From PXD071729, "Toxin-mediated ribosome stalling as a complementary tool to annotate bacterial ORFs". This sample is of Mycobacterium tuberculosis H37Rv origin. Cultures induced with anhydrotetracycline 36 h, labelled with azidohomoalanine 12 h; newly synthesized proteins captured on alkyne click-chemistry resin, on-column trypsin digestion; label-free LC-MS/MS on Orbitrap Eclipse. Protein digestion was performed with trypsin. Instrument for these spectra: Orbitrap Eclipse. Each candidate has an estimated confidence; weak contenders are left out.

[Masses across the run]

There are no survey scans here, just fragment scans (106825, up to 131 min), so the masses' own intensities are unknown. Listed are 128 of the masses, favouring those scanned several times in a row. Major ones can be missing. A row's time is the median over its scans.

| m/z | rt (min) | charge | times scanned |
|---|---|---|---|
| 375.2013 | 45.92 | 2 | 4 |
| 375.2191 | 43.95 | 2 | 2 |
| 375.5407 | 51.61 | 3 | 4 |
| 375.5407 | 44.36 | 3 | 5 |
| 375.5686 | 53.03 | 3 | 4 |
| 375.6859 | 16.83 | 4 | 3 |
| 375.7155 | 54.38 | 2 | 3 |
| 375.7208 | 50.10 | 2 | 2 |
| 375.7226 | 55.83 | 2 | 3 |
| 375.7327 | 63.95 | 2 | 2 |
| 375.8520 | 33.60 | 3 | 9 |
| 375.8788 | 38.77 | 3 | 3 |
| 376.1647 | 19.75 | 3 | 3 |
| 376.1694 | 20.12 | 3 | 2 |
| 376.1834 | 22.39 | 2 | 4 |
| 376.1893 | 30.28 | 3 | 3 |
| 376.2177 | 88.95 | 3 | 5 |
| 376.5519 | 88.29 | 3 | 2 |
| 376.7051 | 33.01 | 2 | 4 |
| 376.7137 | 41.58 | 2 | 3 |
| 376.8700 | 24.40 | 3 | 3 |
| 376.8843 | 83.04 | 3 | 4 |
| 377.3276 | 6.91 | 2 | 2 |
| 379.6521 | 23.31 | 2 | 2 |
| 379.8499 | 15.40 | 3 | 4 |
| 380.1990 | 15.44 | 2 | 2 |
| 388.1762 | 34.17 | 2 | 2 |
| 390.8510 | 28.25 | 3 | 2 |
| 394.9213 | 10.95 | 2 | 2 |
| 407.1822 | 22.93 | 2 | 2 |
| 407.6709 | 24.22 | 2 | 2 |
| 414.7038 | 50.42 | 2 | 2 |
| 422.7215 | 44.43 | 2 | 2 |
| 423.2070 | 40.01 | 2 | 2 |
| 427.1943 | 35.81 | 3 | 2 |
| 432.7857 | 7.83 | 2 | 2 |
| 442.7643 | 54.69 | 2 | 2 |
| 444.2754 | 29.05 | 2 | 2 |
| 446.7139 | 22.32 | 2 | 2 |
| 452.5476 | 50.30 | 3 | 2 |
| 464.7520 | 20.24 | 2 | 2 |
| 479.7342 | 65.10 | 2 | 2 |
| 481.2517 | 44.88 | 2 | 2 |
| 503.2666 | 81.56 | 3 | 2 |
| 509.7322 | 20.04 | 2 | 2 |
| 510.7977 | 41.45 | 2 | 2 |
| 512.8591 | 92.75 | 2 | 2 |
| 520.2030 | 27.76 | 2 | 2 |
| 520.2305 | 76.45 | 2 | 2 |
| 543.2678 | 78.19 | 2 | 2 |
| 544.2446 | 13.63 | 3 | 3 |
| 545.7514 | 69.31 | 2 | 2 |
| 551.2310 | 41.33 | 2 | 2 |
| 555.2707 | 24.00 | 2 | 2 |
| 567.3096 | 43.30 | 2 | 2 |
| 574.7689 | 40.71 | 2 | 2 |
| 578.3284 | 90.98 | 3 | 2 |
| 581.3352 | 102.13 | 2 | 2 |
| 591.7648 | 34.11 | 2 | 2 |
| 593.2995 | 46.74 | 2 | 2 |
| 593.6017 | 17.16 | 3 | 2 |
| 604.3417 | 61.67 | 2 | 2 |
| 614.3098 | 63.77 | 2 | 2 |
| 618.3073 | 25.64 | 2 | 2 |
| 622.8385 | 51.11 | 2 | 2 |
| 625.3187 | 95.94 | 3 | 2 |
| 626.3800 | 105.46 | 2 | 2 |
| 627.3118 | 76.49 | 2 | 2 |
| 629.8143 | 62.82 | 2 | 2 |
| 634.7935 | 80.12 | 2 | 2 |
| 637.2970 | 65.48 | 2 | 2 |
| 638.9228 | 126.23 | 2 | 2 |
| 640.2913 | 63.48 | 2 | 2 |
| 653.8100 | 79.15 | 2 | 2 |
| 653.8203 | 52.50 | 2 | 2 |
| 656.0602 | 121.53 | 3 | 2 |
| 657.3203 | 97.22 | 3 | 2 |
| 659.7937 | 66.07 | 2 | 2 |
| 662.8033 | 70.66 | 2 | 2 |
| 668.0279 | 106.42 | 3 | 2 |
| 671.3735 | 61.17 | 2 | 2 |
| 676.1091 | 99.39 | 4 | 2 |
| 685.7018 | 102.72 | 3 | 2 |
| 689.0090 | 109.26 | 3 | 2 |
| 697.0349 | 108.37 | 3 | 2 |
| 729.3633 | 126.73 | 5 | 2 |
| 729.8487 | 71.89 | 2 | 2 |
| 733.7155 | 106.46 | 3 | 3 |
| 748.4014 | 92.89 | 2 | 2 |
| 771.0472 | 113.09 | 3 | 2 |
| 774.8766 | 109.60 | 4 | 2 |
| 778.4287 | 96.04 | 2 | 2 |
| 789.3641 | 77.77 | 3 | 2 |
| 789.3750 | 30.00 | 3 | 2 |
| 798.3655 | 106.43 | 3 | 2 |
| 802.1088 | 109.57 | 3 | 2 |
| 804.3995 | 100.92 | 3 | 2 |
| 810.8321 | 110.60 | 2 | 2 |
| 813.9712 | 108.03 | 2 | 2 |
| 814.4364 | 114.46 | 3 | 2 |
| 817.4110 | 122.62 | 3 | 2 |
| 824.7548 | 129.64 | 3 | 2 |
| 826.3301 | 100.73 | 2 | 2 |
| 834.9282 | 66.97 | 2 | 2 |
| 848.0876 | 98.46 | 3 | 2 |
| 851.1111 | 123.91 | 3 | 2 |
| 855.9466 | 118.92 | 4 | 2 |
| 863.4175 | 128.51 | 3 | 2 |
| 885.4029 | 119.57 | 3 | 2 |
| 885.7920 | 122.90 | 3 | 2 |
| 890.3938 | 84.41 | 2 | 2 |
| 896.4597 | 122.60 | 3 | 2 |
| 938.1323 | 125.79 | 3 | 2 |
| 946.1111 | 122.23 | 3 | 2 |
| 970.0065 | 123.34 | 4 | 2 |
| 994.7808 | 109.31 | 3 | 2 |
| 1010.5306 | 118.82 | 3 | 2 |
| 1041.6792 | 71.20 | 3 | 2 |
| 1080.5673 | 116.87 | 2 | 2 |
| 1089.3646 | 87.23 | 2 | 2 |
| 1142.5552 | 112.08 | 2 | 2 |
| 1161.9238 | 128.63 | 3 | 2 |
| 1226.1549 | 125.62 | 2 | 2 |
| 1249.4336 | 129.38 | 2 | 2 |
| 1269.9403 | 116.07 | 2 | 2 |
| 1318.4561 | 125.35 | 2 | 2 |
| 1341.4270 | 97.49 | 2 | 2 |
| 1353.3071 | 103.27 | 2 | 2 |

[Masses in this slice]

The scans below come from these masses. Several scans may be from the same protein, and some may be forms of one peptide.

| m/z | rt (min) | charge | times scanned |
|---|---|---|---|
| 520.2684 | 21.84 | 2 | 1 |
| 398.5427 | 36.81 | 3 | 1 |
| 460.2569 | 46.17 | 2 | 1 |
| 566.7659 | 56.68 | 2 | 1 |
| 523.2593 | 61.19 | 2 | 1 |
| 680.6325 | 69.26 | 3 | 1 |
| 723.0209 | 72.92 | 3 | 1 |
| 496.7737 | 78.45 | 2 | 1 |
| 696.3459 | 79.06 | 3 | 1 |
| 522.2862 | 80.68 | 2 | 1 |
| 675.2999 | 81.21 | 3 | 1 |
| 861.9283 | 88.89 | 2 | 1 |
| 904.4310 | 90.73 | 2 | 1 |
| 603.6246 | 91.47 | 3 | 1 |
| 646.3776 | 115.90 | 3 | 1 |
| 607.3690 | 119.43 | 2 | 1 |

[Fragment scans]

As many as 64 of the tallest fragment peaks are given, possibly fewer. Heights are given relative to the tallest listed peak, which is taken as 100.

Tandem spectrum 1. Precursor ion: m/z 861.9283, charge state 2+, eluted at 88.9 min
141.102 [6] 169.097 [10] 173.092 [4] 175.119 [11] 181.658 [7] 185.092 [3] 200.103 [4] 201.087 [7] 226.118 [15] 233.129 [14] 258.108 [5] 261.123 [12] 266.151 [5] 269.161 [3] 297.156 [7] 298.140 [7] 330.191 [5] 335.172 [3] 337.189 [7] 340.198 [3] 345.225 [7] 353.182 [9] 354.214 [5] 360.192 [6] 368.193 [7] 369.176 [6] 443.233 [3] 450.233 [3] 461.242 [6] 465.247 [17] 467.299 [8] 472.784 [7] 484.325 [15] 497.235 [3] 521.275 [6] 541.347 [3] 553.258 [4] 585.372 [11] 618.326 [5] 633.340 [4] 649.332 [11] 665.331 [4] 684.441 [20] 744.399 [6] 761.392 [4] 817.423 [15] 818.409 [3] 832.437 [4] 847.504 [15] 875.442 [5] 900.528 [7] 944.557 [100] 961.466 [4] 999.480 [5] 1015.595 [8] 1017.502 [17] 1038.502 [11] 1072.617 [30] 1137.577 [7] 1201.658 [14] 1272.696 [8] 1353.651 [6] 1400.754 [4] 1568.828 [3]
What each peak is: {"y1": 175.119, "y3": 345.225, "y7": 744.399, "y8": 875.442, "y9": 1038.502, "y10": 1137.577, "y12": 1353.651, "y4-17": 443.233, "b4-17": 353.182}
Rank 1: AGIQSEVYMGNLDAVR
Confidence: 90%
From: GDP-mannose 4,6-dehydratase (gmdA, P71790)
Likely also present: AEPAPSPPAAQPAGAAEGAPYVTPLVR [z=3] - b2 201.087, b3 298.140, b4 369.176, y4 484.325, b6 553.258, y5 585.372, y6 684.441, b9 818.409, y7 847.504, y8 944.557, y9 1015.595, b11 1017.502, y10 1072.617, y11 1201.658, y12 1272.696, y14 1400.754

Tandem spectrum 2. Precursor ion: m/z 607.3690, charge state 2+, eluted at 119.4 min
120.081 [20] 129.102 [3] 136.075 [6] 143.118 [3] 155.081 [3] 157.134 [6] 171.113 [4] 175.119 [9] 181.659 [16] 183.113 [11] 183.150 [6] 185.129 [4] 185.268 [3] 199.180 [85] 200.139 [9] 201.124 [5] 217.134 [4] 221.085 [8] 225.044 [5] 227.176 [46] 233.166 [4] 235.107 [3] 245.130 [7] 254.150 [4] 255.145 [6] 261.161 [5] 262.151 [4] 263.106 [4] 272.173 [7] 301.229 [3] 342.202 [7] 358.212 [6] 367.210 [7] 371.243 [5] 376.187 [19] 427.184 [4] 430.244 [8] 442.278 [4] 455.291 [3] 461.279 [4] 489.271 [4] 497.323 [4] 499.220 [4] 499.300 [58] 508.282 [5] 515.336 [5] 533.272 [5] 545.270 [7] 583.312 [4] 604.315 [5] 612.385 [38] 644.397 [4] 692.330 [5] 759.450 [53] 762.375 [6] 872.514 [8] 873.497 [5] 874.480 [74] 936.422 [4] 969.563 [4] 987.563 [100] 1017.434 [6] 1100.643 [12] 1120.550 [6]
What each peak is: {"y2": 272.173, "y4": 442.278, "y5": 499.300, "y6": 612.385, "y7": 759.450, "y8": 874.480, "y9": 987.563, "y10": 1100.643, "b2": 227.176, "b4": 455.291, "y2-17": 255.145, "y9-18": 969.563, "a2": 199.180, "internal LG-28": 143.118, "internal LG": 171.113, "internal FL-28": 233.166, "internal FL": 261.161, "internal LLD": 342.202, "internal LDF": 376.187, "internal LLDF": 489.271, "imm. F": 120.081}
Rank 1: LLLDFLGGLRP
Confidence: 99%
From: Epoxide hydrolase B (ephB, I6YC03)

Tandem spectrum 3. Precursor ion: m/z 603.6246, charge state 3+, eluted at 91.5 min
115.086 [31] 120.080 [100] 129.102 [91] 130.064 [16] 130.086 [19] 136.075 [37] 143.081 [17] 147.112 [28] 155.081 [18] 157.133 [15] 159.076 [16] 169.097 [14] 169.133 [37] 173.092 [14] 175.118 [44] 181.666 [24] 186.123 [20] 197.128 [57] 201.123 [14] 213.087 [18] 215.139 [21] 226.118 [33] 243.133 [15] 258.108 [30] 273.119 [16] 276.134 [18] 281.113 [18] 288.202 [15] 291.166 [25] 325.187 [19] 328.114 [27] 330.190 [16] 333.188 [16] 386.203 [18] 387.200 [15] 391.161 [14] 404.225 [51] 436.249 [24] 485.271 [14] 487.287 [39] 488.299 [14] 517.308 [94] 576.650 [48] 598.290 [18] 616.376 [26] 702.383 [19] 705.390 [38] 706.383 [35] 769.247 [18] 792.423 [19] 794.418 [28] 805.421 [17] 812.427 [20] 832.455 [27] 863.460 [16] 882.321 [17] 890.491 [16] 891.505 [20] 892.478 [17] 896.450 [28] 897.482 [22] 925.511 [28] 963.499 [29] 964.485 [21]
What each peak is: {"y1": 175.118, "y3": 333.188, "y4": 404.225, "y5": 517.308, "y6": 616.376, "y4-17": 387.200, "internal PDD": 328.114, "imm. F": 120.080}
Rank 1: MLQTDEPDDFVLATGR picked at isotope +1
Confidence: 85%
From: GDP-mannose 4,6-dehydratase (gmdA, P71790)

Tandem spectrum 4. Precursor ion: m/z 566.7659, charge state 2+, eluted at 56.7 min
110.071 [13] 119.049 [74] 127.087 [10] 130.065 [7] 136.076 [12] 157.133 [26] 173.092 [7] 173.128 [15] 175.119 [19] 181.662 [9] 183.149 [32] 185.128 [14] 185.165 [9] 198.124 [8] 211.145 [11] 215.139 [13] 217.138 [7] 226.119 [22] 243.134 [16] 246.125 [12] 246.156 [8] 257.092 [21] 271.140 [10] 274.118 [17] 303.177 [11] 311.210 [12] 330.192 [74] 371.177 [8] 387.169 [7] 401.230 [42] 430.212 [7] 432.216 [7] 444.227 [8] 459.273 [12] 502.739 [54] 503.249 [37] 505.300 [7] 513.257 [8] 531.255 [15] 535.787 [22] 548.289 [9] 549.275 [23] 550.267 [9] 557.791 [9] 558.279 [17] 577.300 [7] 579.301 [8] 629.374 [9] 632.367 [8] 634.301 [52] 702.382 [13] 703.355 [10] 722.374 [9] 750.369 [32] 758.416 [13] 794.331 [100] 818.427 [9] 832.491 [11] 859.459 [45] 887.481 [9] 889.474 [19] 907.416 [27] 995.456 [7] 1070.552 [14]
What each peak is: {"y1": 175.119, "y2": 246.156, "y3": 303.177, "y4": 432.216, "y5": 503.249, "y6": 634.301, "y7": 794.331, "y8": 907.416, "y9^2": 502.739, "y10^2": 531.255, "b3": 226.119, "a3": 198.124, "internal PLC(+57.02)": 371.177}
Rank 1: AGPLC(+57.02)MAEGAR
Confidence: 99%
From: Epoxide hydrolase B (ephB, I6YC03)

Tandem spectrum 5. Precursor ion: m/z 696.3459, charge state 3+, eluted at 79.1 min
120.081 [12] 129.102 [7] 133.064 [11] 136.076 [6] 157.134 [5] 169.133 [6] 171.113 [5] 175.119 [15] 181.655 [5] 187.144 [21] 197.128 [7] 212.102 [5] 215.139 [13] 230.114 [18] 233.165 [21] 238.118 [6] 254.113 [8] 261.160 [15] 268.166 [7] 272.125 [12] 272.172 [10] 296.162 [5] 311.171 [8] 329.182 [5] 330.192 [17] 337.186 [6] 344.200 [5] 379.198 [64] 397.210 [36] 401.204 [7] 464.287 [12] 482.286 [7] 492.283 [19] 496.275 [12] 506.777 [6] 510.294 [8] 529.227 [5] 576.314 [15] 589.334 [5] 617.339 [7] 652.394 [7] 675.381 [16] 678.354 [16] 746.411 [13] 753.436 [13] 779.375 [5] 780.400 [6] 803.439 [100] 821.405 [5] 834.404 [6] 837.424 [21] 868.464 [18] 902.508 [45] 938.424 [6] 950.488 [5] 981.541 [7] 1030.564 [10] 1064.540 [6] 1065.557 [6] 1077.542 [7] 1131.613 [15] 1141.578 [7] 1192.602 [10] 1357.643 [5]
What each peak is: {"y1": 175.119, "y4": 482.286, "y6": 652.394, "y7": 753.436, "y8": 868.464, "y9": 981.541, "y10": 1141.578, "y12": 1357.643, "y15-17^2": 834.404, "b3-18": 272.125}
Rank 1: STTIQAQSEC(+57.02)IDTGIAHVR
Confidence: 90%
From: Uncharacterized protein Rv2557 (Rv2557, P9WLA5)
Likely also present: LFTQVGAVSVAGSR [z=2] - b2 261.160, y6 576.314, b5 589.334, y7 675.381, y8 746.411, y9 803.439, y10 902.508, y11 1030.564, y12 1131.613

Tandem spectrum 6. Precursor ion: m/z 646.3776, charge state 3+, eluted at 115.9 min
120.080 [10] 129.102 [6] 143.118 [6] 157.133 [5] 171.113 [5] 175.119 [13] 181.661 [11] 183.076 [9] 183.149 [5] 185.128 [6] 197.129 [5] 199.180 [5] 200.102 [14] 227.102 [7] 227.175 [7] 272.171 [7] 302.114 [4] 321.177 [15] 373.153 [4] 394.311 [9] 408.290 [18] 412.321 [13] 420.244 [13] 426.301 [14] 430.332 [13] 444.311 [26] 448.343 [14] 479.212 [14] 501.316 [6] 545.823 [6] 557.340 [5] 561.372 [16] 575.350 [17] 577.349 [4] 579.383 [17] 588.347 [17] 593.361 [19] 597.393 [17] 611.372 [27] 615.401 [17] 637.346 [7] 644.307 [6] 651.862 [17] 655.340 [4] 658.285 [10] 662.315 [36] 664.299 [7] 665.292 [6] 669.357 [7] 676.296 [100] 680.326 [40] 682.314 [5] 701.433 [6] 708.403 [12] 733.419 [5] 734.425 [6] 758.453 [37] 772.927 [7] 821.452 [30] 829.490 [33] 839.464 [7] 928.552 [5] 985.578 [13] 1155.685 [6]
What each peak is: {"y1": 175.119, "y4": 501.316, "y5": 588.347, "y6": 701.433, "y7": 758.453, "y8": 829.490, "y9": 928.552, "y10": 985.578, "y12": 1155.685, "b2": 200.102, "b7": 669.357, "b9": 839.464, "b2-17": 183.076, "b9-18": 821.452}
Rank 1: AQVADALLGLGVAGLSINVR
Confidence: 99%
From: Uncharacterized protein (Rv1874, O07755)

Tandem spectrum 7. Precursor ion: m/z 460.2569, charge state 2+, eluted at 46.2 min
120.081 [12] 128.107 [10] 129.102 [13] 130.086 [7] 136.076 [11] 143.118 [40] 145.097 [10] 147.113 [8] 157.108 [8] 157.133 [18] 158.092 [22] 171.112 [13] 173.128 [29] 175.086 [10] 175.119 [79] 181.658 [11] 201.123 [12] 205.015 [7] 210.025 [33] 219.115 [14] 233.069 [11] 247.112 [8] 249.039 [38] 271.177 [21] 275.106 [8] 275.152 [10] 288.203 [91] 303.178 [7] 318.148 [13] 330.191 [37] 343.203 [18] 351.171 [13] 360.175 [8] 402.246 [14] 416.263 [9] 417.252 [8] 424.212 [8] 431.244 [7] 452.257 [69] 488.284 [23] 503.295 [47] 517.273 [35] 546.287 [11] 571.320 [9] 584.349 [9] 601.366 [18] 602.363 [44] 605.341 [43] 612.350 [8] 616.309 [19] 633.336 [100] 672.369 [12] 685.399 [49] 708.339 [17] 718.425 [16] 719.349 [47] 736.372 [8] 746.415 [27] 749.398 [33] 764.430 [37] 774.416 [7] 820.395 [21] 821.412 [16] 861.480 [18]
What each peak is: {"y1": 175.119, "y2": 303.178, "y3": 416.263, "y4": 503.295, "y5": 602.363, "y6": 749.398, "b2": 171.112, "b3": 318.148, "y1-18": 157.108, "y1-17": 158.092, "y5-18": 584.349, "y6-64": 685.399, "a2": 143.118}
Rank 1: AVM(+15.99)VSLQR
Confidence: 99%
From: Uncharacterized oxidoreductase Rv2900c (Rv2900c, P9WJP9)
Likely also present: RYLAELR [z=2] - y2 288.203, y4 488.284, y5 601.366, b5 633.336, y6 764.430

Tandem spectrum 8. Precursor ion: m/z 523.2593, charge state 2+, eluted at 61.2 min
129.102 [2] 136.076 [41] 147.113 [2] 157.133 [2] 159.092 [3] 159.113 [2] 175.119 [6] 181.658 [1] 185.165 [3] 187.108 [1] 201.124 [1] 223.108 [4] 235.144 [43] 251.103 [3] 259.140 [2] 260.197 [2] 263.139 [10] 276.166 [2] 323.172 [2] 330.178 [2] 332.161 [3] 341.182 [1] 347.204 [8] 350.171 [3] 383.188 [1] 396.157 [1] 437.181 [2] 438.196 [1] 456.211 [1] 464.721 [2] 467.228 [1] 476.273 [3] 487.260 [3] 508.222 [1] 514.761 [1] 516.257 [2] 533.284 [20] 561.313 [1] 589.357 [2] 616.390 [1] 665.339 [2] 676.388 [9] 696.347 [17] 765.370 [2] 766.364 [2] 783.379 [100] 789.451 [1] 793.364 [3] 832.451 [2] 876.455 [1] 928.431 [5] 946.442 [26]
What each peak is: {"y1": 175.119, "y2": 276.166, "y3": 347.204, "y4": 533.284, "y5": 696.347, "y6": 783.379, "y7": 946.442, "b2": 263.139, "b3": 350.171, "y2-17": 259.140, "y3-17": 330.178, "y4-17": 516.257, "y6-18": 765.370, "y6-18^2": 383.188, "y7-18": 928.431, "y7-18^2": 464.721, "b3-18": 332.161, "a2": 235.144, "internal YS-28": 223.108, "internal YS": 251.103, "internal SYW": 437.181, "internal SYWA": 508.222, "imm. Y": 136.076, "imm. W": 159.092}
Rank 1: VYSYWATR
Confidence: 99%
From: GDP-mannose 4,6-dehydratase (gmdA, P71790)

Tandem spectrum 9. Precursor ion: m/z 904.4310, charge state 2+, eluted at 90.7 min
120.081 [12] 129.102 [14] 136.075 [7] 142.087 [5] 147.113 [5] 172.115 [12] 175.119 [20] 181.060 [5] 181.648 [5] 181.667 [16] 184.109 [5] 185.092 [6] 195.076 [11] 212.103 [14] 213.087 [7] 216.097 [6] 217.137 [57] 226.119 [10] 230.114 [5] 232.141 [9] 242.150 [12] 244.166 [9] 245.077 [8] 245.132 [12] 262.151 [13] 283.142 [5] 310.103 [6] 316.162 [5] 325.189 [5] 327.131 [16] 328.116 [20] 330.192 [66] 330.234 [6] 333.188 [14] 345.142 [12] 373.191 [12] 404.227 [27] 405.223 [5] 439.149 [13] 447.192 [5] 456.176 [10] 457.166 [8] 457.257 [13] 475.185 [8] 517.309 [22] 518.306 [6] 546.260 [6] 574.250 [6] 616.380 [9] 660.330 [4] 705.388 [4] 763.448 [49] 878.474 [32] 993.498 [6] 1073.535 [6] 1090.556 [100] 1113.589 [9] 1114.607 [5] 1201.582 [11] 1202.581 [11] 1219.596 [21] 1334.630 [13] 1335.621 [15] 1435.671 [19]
What each peak is: {"y1": 175.119, "y2": 232.141, "y3": 333.188, "y4": 404.227, "y5": 517.309, "y6": 616.380, "y7": 763.448, "y8": 878.474, "y9": 993.498, "y10": 1090.556, "y11": 1219.596, "y12": 1334.630, "y13": 1435.671, "b2": 245.132, "b3": 373.191, "y3-17": 316.162, "y10-17": 1073.535, "y11-18": 1201.582, "y11-17": 1202.581, "a2": 217.137, "internal PD-28": 185.092, "internal QT-18": 212.103, "internal PD": 213.087, "internal QT": 230.114, "internal LQ": 242.150, "internal DE": 245.077, "internal QTD-18": 327.131, "internal PDD": 328.116, "internal QTD": 345.142, "internal PDDF": 475.185, "internal PDDFV": 574.250, "imm. F": 120.081}
Rank 1: MLQTDEPDDFVLATGR
Confidence: 99%
From: GDP-mannose 4,6-dehydratase (gmdA, P71790)

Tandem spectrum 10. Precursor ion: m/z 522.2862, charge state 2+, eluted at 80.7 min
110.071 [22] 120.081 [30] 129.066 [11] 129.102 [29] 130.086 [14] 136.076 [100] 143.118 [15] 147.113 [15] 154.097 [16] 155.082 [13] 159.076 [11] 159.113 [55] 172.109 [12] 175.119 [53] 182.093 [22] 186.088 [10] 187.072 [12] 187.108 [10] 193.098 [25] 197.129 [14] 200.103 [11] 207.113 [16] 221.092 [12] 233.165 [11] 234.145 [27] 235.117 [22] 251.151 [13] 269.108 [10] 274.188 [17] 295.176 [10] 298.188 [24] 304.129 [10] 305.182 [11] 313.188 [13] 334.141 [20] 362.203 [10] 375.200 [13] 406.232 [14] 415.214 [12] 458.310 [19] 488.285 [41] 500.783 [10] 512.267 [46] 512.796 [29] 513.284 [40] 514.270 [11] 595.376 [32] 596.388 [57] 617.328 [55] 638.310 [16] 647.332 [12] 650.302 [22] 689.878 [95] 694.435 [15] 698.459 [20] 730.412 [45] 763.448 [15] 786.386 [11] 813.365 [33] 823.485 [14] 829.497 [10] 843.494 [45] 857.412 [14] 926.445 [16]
What each peak is: {"y1": 175.119, "y4": 458.310, "y5": 595.376, "y5^2": 298.188, "y6": 694.435, "y7": 823.485, "b2": 221.092, "a2": 193.098, "parent-18^2": 513.284, "imm. H": 110.071, "imm. Y": 136.076}
Rank 1: GYEVHGLIR
Confidence: 99%
From: GDP-mannose 4,6-dehydratase (gmdA, P71790)
Likely also present: AGQLHMIYEDTASK [z=3] - b2 129.066, y1 147.113, y2 234.145, y3 305.182, y4 406.232, b6 638.310, y6 650.302, y7 813.365, y8 926.445

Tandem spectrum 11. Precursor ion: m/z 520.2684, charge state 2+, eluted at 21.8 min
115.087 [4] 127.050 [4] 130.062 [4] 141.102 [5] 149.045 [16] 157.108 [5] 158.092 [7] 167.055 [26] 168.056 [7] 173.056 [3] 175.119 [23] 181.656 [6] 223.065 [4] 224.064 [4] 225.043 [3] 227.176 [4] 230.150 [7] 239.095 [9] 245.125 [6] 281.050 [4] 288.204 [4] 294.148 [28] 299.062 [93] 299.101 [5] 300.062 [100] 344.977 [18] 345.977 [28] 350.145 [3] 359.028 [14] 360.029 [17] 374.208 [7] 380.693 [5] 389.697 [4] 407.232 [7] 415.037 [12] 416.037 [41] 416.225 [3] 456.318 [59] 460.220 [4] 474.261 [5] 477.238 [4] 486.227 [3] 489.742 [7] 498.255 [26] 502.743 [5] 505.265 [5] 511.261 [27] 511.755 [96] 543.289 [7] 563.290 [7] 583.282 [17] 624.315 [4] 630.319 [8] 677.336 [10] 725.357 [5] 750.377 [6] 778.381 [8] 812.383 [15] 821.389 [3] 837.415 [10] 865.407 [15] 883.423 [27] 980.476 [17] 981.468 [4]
What each peak is: {"y1": 175.119, "y4": 477.238, "y5": 624.315, "y6": 725.357, "y7": 812.383, "y8": 883.423, "b4": 416.225, "b5": 563.290, "b6": 677.336, "b7": 778.381, "b7^2": 389.697, "b8": 865.407, "y1-18": 157.108, "y1-17": 158.092, "y2-17": 245.125, "y4-17": 460.220, "b7-18^2": 380.693, "a8": 837.415, "parent-18^2": 511.261, "parent-17^2": 511.755}
Rank 1: RASTFNTSR
Confidence: 99%
From: GDP-mannose 4,6-dehydratase (gmdA, P71790)

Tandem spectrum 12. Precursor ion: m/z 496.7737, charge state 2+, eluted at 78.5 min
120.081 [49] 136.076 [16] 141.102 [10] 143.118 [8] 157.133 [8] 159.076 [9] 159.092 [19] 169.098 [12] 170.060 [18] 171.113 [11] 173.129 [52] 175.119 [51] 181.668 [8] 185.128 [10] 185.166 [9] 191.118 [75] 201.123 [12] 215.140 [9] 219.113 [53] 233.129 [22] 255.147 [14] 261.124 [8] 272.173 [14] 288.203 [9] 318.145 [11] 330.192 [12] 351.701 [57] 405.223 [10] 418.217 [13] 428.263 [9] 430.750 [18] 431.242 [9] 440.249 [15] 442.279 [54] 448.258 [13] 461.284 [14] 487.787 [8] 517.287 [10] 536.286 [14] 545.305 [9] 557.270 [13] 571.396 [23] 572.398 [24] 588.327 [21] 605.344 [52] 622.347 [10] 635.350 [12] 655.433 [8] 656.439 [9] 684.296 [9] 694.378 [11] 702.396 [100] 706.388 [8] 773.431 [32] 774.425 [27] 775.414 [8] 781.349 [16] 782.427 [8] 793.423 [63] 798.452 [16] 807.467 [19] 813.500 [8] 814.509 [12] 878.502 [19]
What each peak is: nothing assigned
Rank 1: no reliable match

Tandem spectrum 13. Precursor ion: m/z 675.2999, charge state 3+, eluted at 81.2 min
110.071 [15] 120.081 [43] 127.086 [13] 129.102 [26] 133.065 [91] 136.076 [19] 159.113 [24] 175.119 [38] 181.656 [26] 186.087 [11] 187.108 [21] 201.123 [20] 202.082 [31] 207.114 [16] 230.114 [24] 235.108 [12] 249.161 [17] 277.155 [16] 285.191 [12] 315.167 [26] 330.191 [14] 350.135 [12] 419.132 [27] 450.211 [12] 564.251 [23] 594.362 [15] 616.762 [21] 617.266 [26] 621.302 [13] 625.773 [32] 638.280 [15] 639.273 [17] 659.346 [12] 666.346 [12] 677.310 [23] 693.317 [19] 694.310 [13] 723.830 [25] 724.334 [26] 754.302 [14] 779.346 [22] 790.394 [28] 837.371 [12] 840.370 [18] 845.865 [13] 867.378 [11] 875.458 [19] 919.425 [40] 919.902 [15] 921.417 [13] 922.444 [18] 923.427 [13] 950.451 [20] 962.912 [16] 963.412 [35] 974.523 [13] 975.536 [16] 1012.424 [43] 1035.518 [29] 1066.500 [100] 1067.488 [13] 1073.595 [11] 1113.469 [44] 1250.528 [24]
What each peak is: {"y1": 175.119, "y4": 450.211, "y6": 638.280, "y8": 840.370, "y10": 1012.424, "y11": 1113.469, "y12": 1250.528, "y12^2": 625.773, "y14^2": 723.830, "y16^2": 845.865, "y18^2": 962.912, "b2": 187.108, "y12-18^2": 616.762, "y15-18^2": 779.346, "a2": 159.113, "internal SFD": 350.135, "imm. H": 110.071, "imm. F": 120.081, "y12-18^2 M+1": 617.266, "y14^2 M+1": 724.334, "y18^2 M+1": 963.412}
Rank 1: VSFDEPVHTGDTTGMGSMR
Confidence: 99%
From: GDP-mannose 4,6-dehydratase (gmdA, P71790)

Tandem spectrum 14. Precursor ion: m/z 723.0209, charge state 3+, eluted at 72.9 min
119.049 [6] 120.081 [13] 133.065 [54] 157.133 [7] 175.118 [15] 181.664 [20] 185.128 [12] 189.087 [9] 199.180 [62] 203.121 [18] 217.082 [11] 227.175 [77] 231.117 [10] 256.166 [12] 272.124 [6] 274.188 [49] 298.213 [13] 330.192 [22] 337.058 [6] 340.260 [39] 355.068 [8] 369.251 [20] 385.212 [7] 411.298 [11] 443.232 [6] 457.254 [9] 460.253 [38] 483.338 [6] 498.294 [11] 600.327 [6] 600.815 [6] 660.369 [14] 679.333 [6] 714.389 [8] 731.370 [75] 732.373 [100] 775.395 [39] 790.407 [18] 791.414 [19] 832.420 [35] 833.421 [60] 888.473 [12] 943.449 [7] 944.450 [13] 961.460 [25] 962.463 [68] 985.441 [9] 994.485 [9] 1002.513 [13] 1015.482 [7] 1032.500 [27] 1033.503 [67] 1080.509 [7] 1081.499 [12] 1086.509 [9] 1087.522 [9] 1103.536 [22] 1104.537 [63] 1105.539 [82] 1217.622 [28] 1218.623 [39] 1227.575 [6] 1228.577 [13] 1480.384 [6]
What each peak is: {"y1": 175.118, "y4": 460.253, "y6": 660.369, "y7": 775.395, "y8": 888.473, "y9": 1002.513, "b2": 231.117, "a2": 203.121, "imm. F": 120.081}
Rank 1: MVASTSAFGANQNIDTVPTSR
Confidence: 90%
From: Uncharacterized protein (Rv1874, O07755)
Likely also present: LLLAAETPTSGDVR [z=2] - b2 227.175, y2 274.188, b3 340.260, b4 411.298, y7 731.370, y8 832.420, y9 961.460, y10 1032.500, y11 1103.536

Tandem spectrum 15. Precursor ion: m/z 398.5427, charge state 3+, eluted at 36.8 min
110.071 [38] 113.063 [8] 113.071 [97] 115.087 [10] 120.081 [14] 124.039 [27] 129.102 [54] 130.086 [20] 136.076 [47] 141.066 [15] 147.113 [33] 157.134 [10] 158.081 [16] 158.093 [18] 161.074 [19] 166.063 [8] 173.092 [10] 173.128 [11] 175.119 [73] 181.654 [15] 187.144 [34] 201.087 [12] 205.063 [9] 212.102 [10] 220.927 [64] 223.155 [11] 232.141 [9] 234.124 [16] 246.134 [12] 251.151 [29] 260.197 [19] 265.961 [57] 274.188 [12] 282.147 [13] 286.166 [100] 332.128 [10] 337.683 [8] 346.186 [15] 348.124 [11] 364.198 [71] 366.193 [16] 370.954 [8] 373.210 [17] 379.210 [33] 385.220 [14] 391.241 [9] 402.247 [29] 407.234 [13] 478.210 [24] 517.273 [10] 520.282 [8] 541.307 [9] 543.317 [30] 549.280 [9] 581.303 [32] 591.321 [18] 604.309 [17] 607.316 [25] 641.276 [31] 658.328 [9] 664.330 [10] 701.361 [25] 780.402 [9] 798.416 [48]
What each peak is: {"y1": 175.119, "y2": 274.188, "y3": 402.247, "y4": 517.273, "y5": 604.309, "y6": 701.361, "y7": 798.416, "y1-17": 158.093, "y3-17": 385.220, "y7-18": 780.402, "b7-18": 658.328, "imm. H": 110.071}
Rank 1: GSLHPPSDQVR picked at isotope +1
Confidence: 99%
From: Uncharacterized oxidoreductase Rv2900c (Rv2900c, P9WJP9)

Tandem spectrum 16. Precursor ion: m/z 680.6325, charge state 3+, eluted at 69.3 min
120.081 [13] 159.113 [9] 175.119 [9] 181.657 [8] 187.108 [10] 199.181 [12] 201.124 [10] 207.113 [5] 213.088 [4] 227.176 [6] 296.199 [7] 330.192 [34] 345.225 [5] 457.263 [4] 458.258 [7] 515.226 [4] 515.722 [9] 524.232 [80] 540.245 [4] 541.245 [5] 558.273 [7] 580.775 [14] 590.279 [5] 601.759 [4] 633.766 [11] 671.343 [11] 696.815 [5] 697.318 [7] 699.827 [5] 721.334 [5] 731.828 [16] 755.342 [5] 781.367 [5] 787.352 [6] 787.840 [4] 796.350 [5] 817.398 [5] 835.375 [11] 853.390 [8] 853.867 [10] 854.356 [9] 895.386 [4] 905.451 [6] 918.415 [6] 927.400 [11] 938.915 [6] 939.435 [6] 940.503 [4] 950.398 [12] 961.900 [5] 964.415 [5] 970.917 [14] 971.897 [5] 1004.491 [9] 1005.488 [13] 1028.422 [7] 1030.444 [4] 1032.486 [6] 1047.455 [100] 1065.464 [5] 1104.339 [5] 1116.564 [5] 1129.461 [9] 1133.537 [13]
Compared with scan 13, this peptide measures about 16.00 Da heavier. The peaks in common include scan 13's b2 and y1. Shifted by that mass, divided by the ion's charge: that scan's y10 to 1028.422, y11 to 1129.461, y12^2 to 633.766, y14^2 to 731.828, y16^2 to 853.867.
What each peak is: {"y1": 175.119, "y10": 1028.422, "y11": 1129.461, "y12^2": 633.766, "y14^2": 731.828, "y15^2": 796.350, "y16^2": 853.867, "y17^2": 927.400, "y18^2": 970.917, "b2": 187.108, "y10-64": 964.415, "y11-64": 1065.464, "y14-64^2": 699.827, "y15-18^2": 787.352, "y15-17^2": 787.840, "y18-64^2": 938.915, "y18-18^2": 961.900, "a2": 159.113, "imm. F": 120.081}
Rank 1: VSFDEPVHTGDTTGM(+15.99)GSMR
Confidence: 55%
Runners-up: VSFDEPVHTGDTTGMGSM(+15.99)R (prob. 45%)
These differ only in where the modification sits.
From: GDP-mannose 4,6-dehydratase (gmdA, P71790)
Likely also present: LSIPDNTC(+57.02)DLGR [z=2] - b2 201.124, y3 345.225, y6 721.334, y7 835.375, y8 950.398, y9 1047.455

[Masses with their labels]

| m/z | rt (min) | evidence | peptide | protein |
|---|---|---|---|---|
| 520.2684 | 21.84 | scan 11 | RASTFNTSR | gmdA |
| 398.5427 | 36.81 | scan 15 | GSLHPPSDQVR picked at isotope +1 | Rv2900c |
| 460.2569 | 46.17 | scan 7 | AVM(+15.99)VSLQR | Rv2900c |
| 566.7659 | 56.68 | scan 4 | AGPLC(+57.02)MAEGAR | ephB |
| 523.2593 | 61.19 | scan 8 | VYSYWATR | gmdA |
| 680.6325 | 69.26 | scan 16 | VSFDEPVHTGDTTGM(+15.99)GSMR (site uncertain) | gmdA |
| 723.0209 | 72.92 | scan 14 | MVASTSAFGANQNIDTVPTSR | Uncharacterized protein (O07755) |
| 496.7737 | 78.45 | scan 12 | unlabelled | - |
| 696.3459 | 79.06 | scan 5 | STTIQAQSEC(+57.02)IDTGIAHVR | Rv2557 |
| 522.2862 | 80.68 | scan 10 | GYEVHGLIR | gmdA |
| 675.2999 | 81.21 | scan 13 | VSFDEPVHTGDTTGMGSMR | gmdA |
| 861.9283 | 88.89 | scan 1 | AGIQSEVYMGNLDAVR | gmdA |
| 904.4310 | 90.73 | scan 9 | MLQTDEPDDFVLATGR | gmdA |
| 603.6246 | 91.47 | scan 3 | MLQTDEPDDFVLATGR picked at isotope +1 | gmdA |
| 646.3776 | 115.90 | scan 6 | AQVADALLGLGVAGLSINVR | Uncharacterized protein (O07755) |
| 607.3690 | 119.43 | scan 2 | LLLDFLGGLRP | ephB |

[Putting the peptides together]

- Scans 1, 3, 8, 9, 10, 11, 13 and 16: 6 peptides of GDP-mannose 4,6-dehydratase (gmdA, P71790). These scans cover residues 25-42, 93-111, 158-165, 206-221 and 236-251 of its 340 residues.
- Scans 2 and 4: 2 peptides of Epoxide hydrolase B (ephB, I6YC03). These scans cover residues 223-233 and 346-356 of its 356 residues.
- Scans 6 and 14: 2 peptides of Uncharacterized protein (Rv1874, O07755). These scans cover residues 17-36 and 199-219 of its 228 residues.
- Scans 7 and 15: 2 peptides of Uncharacterized oxidoreductase Rv2900c (Rv2900c, P9WJP9). These scans cover residues 40-47 and 558-568 of its 779 residues.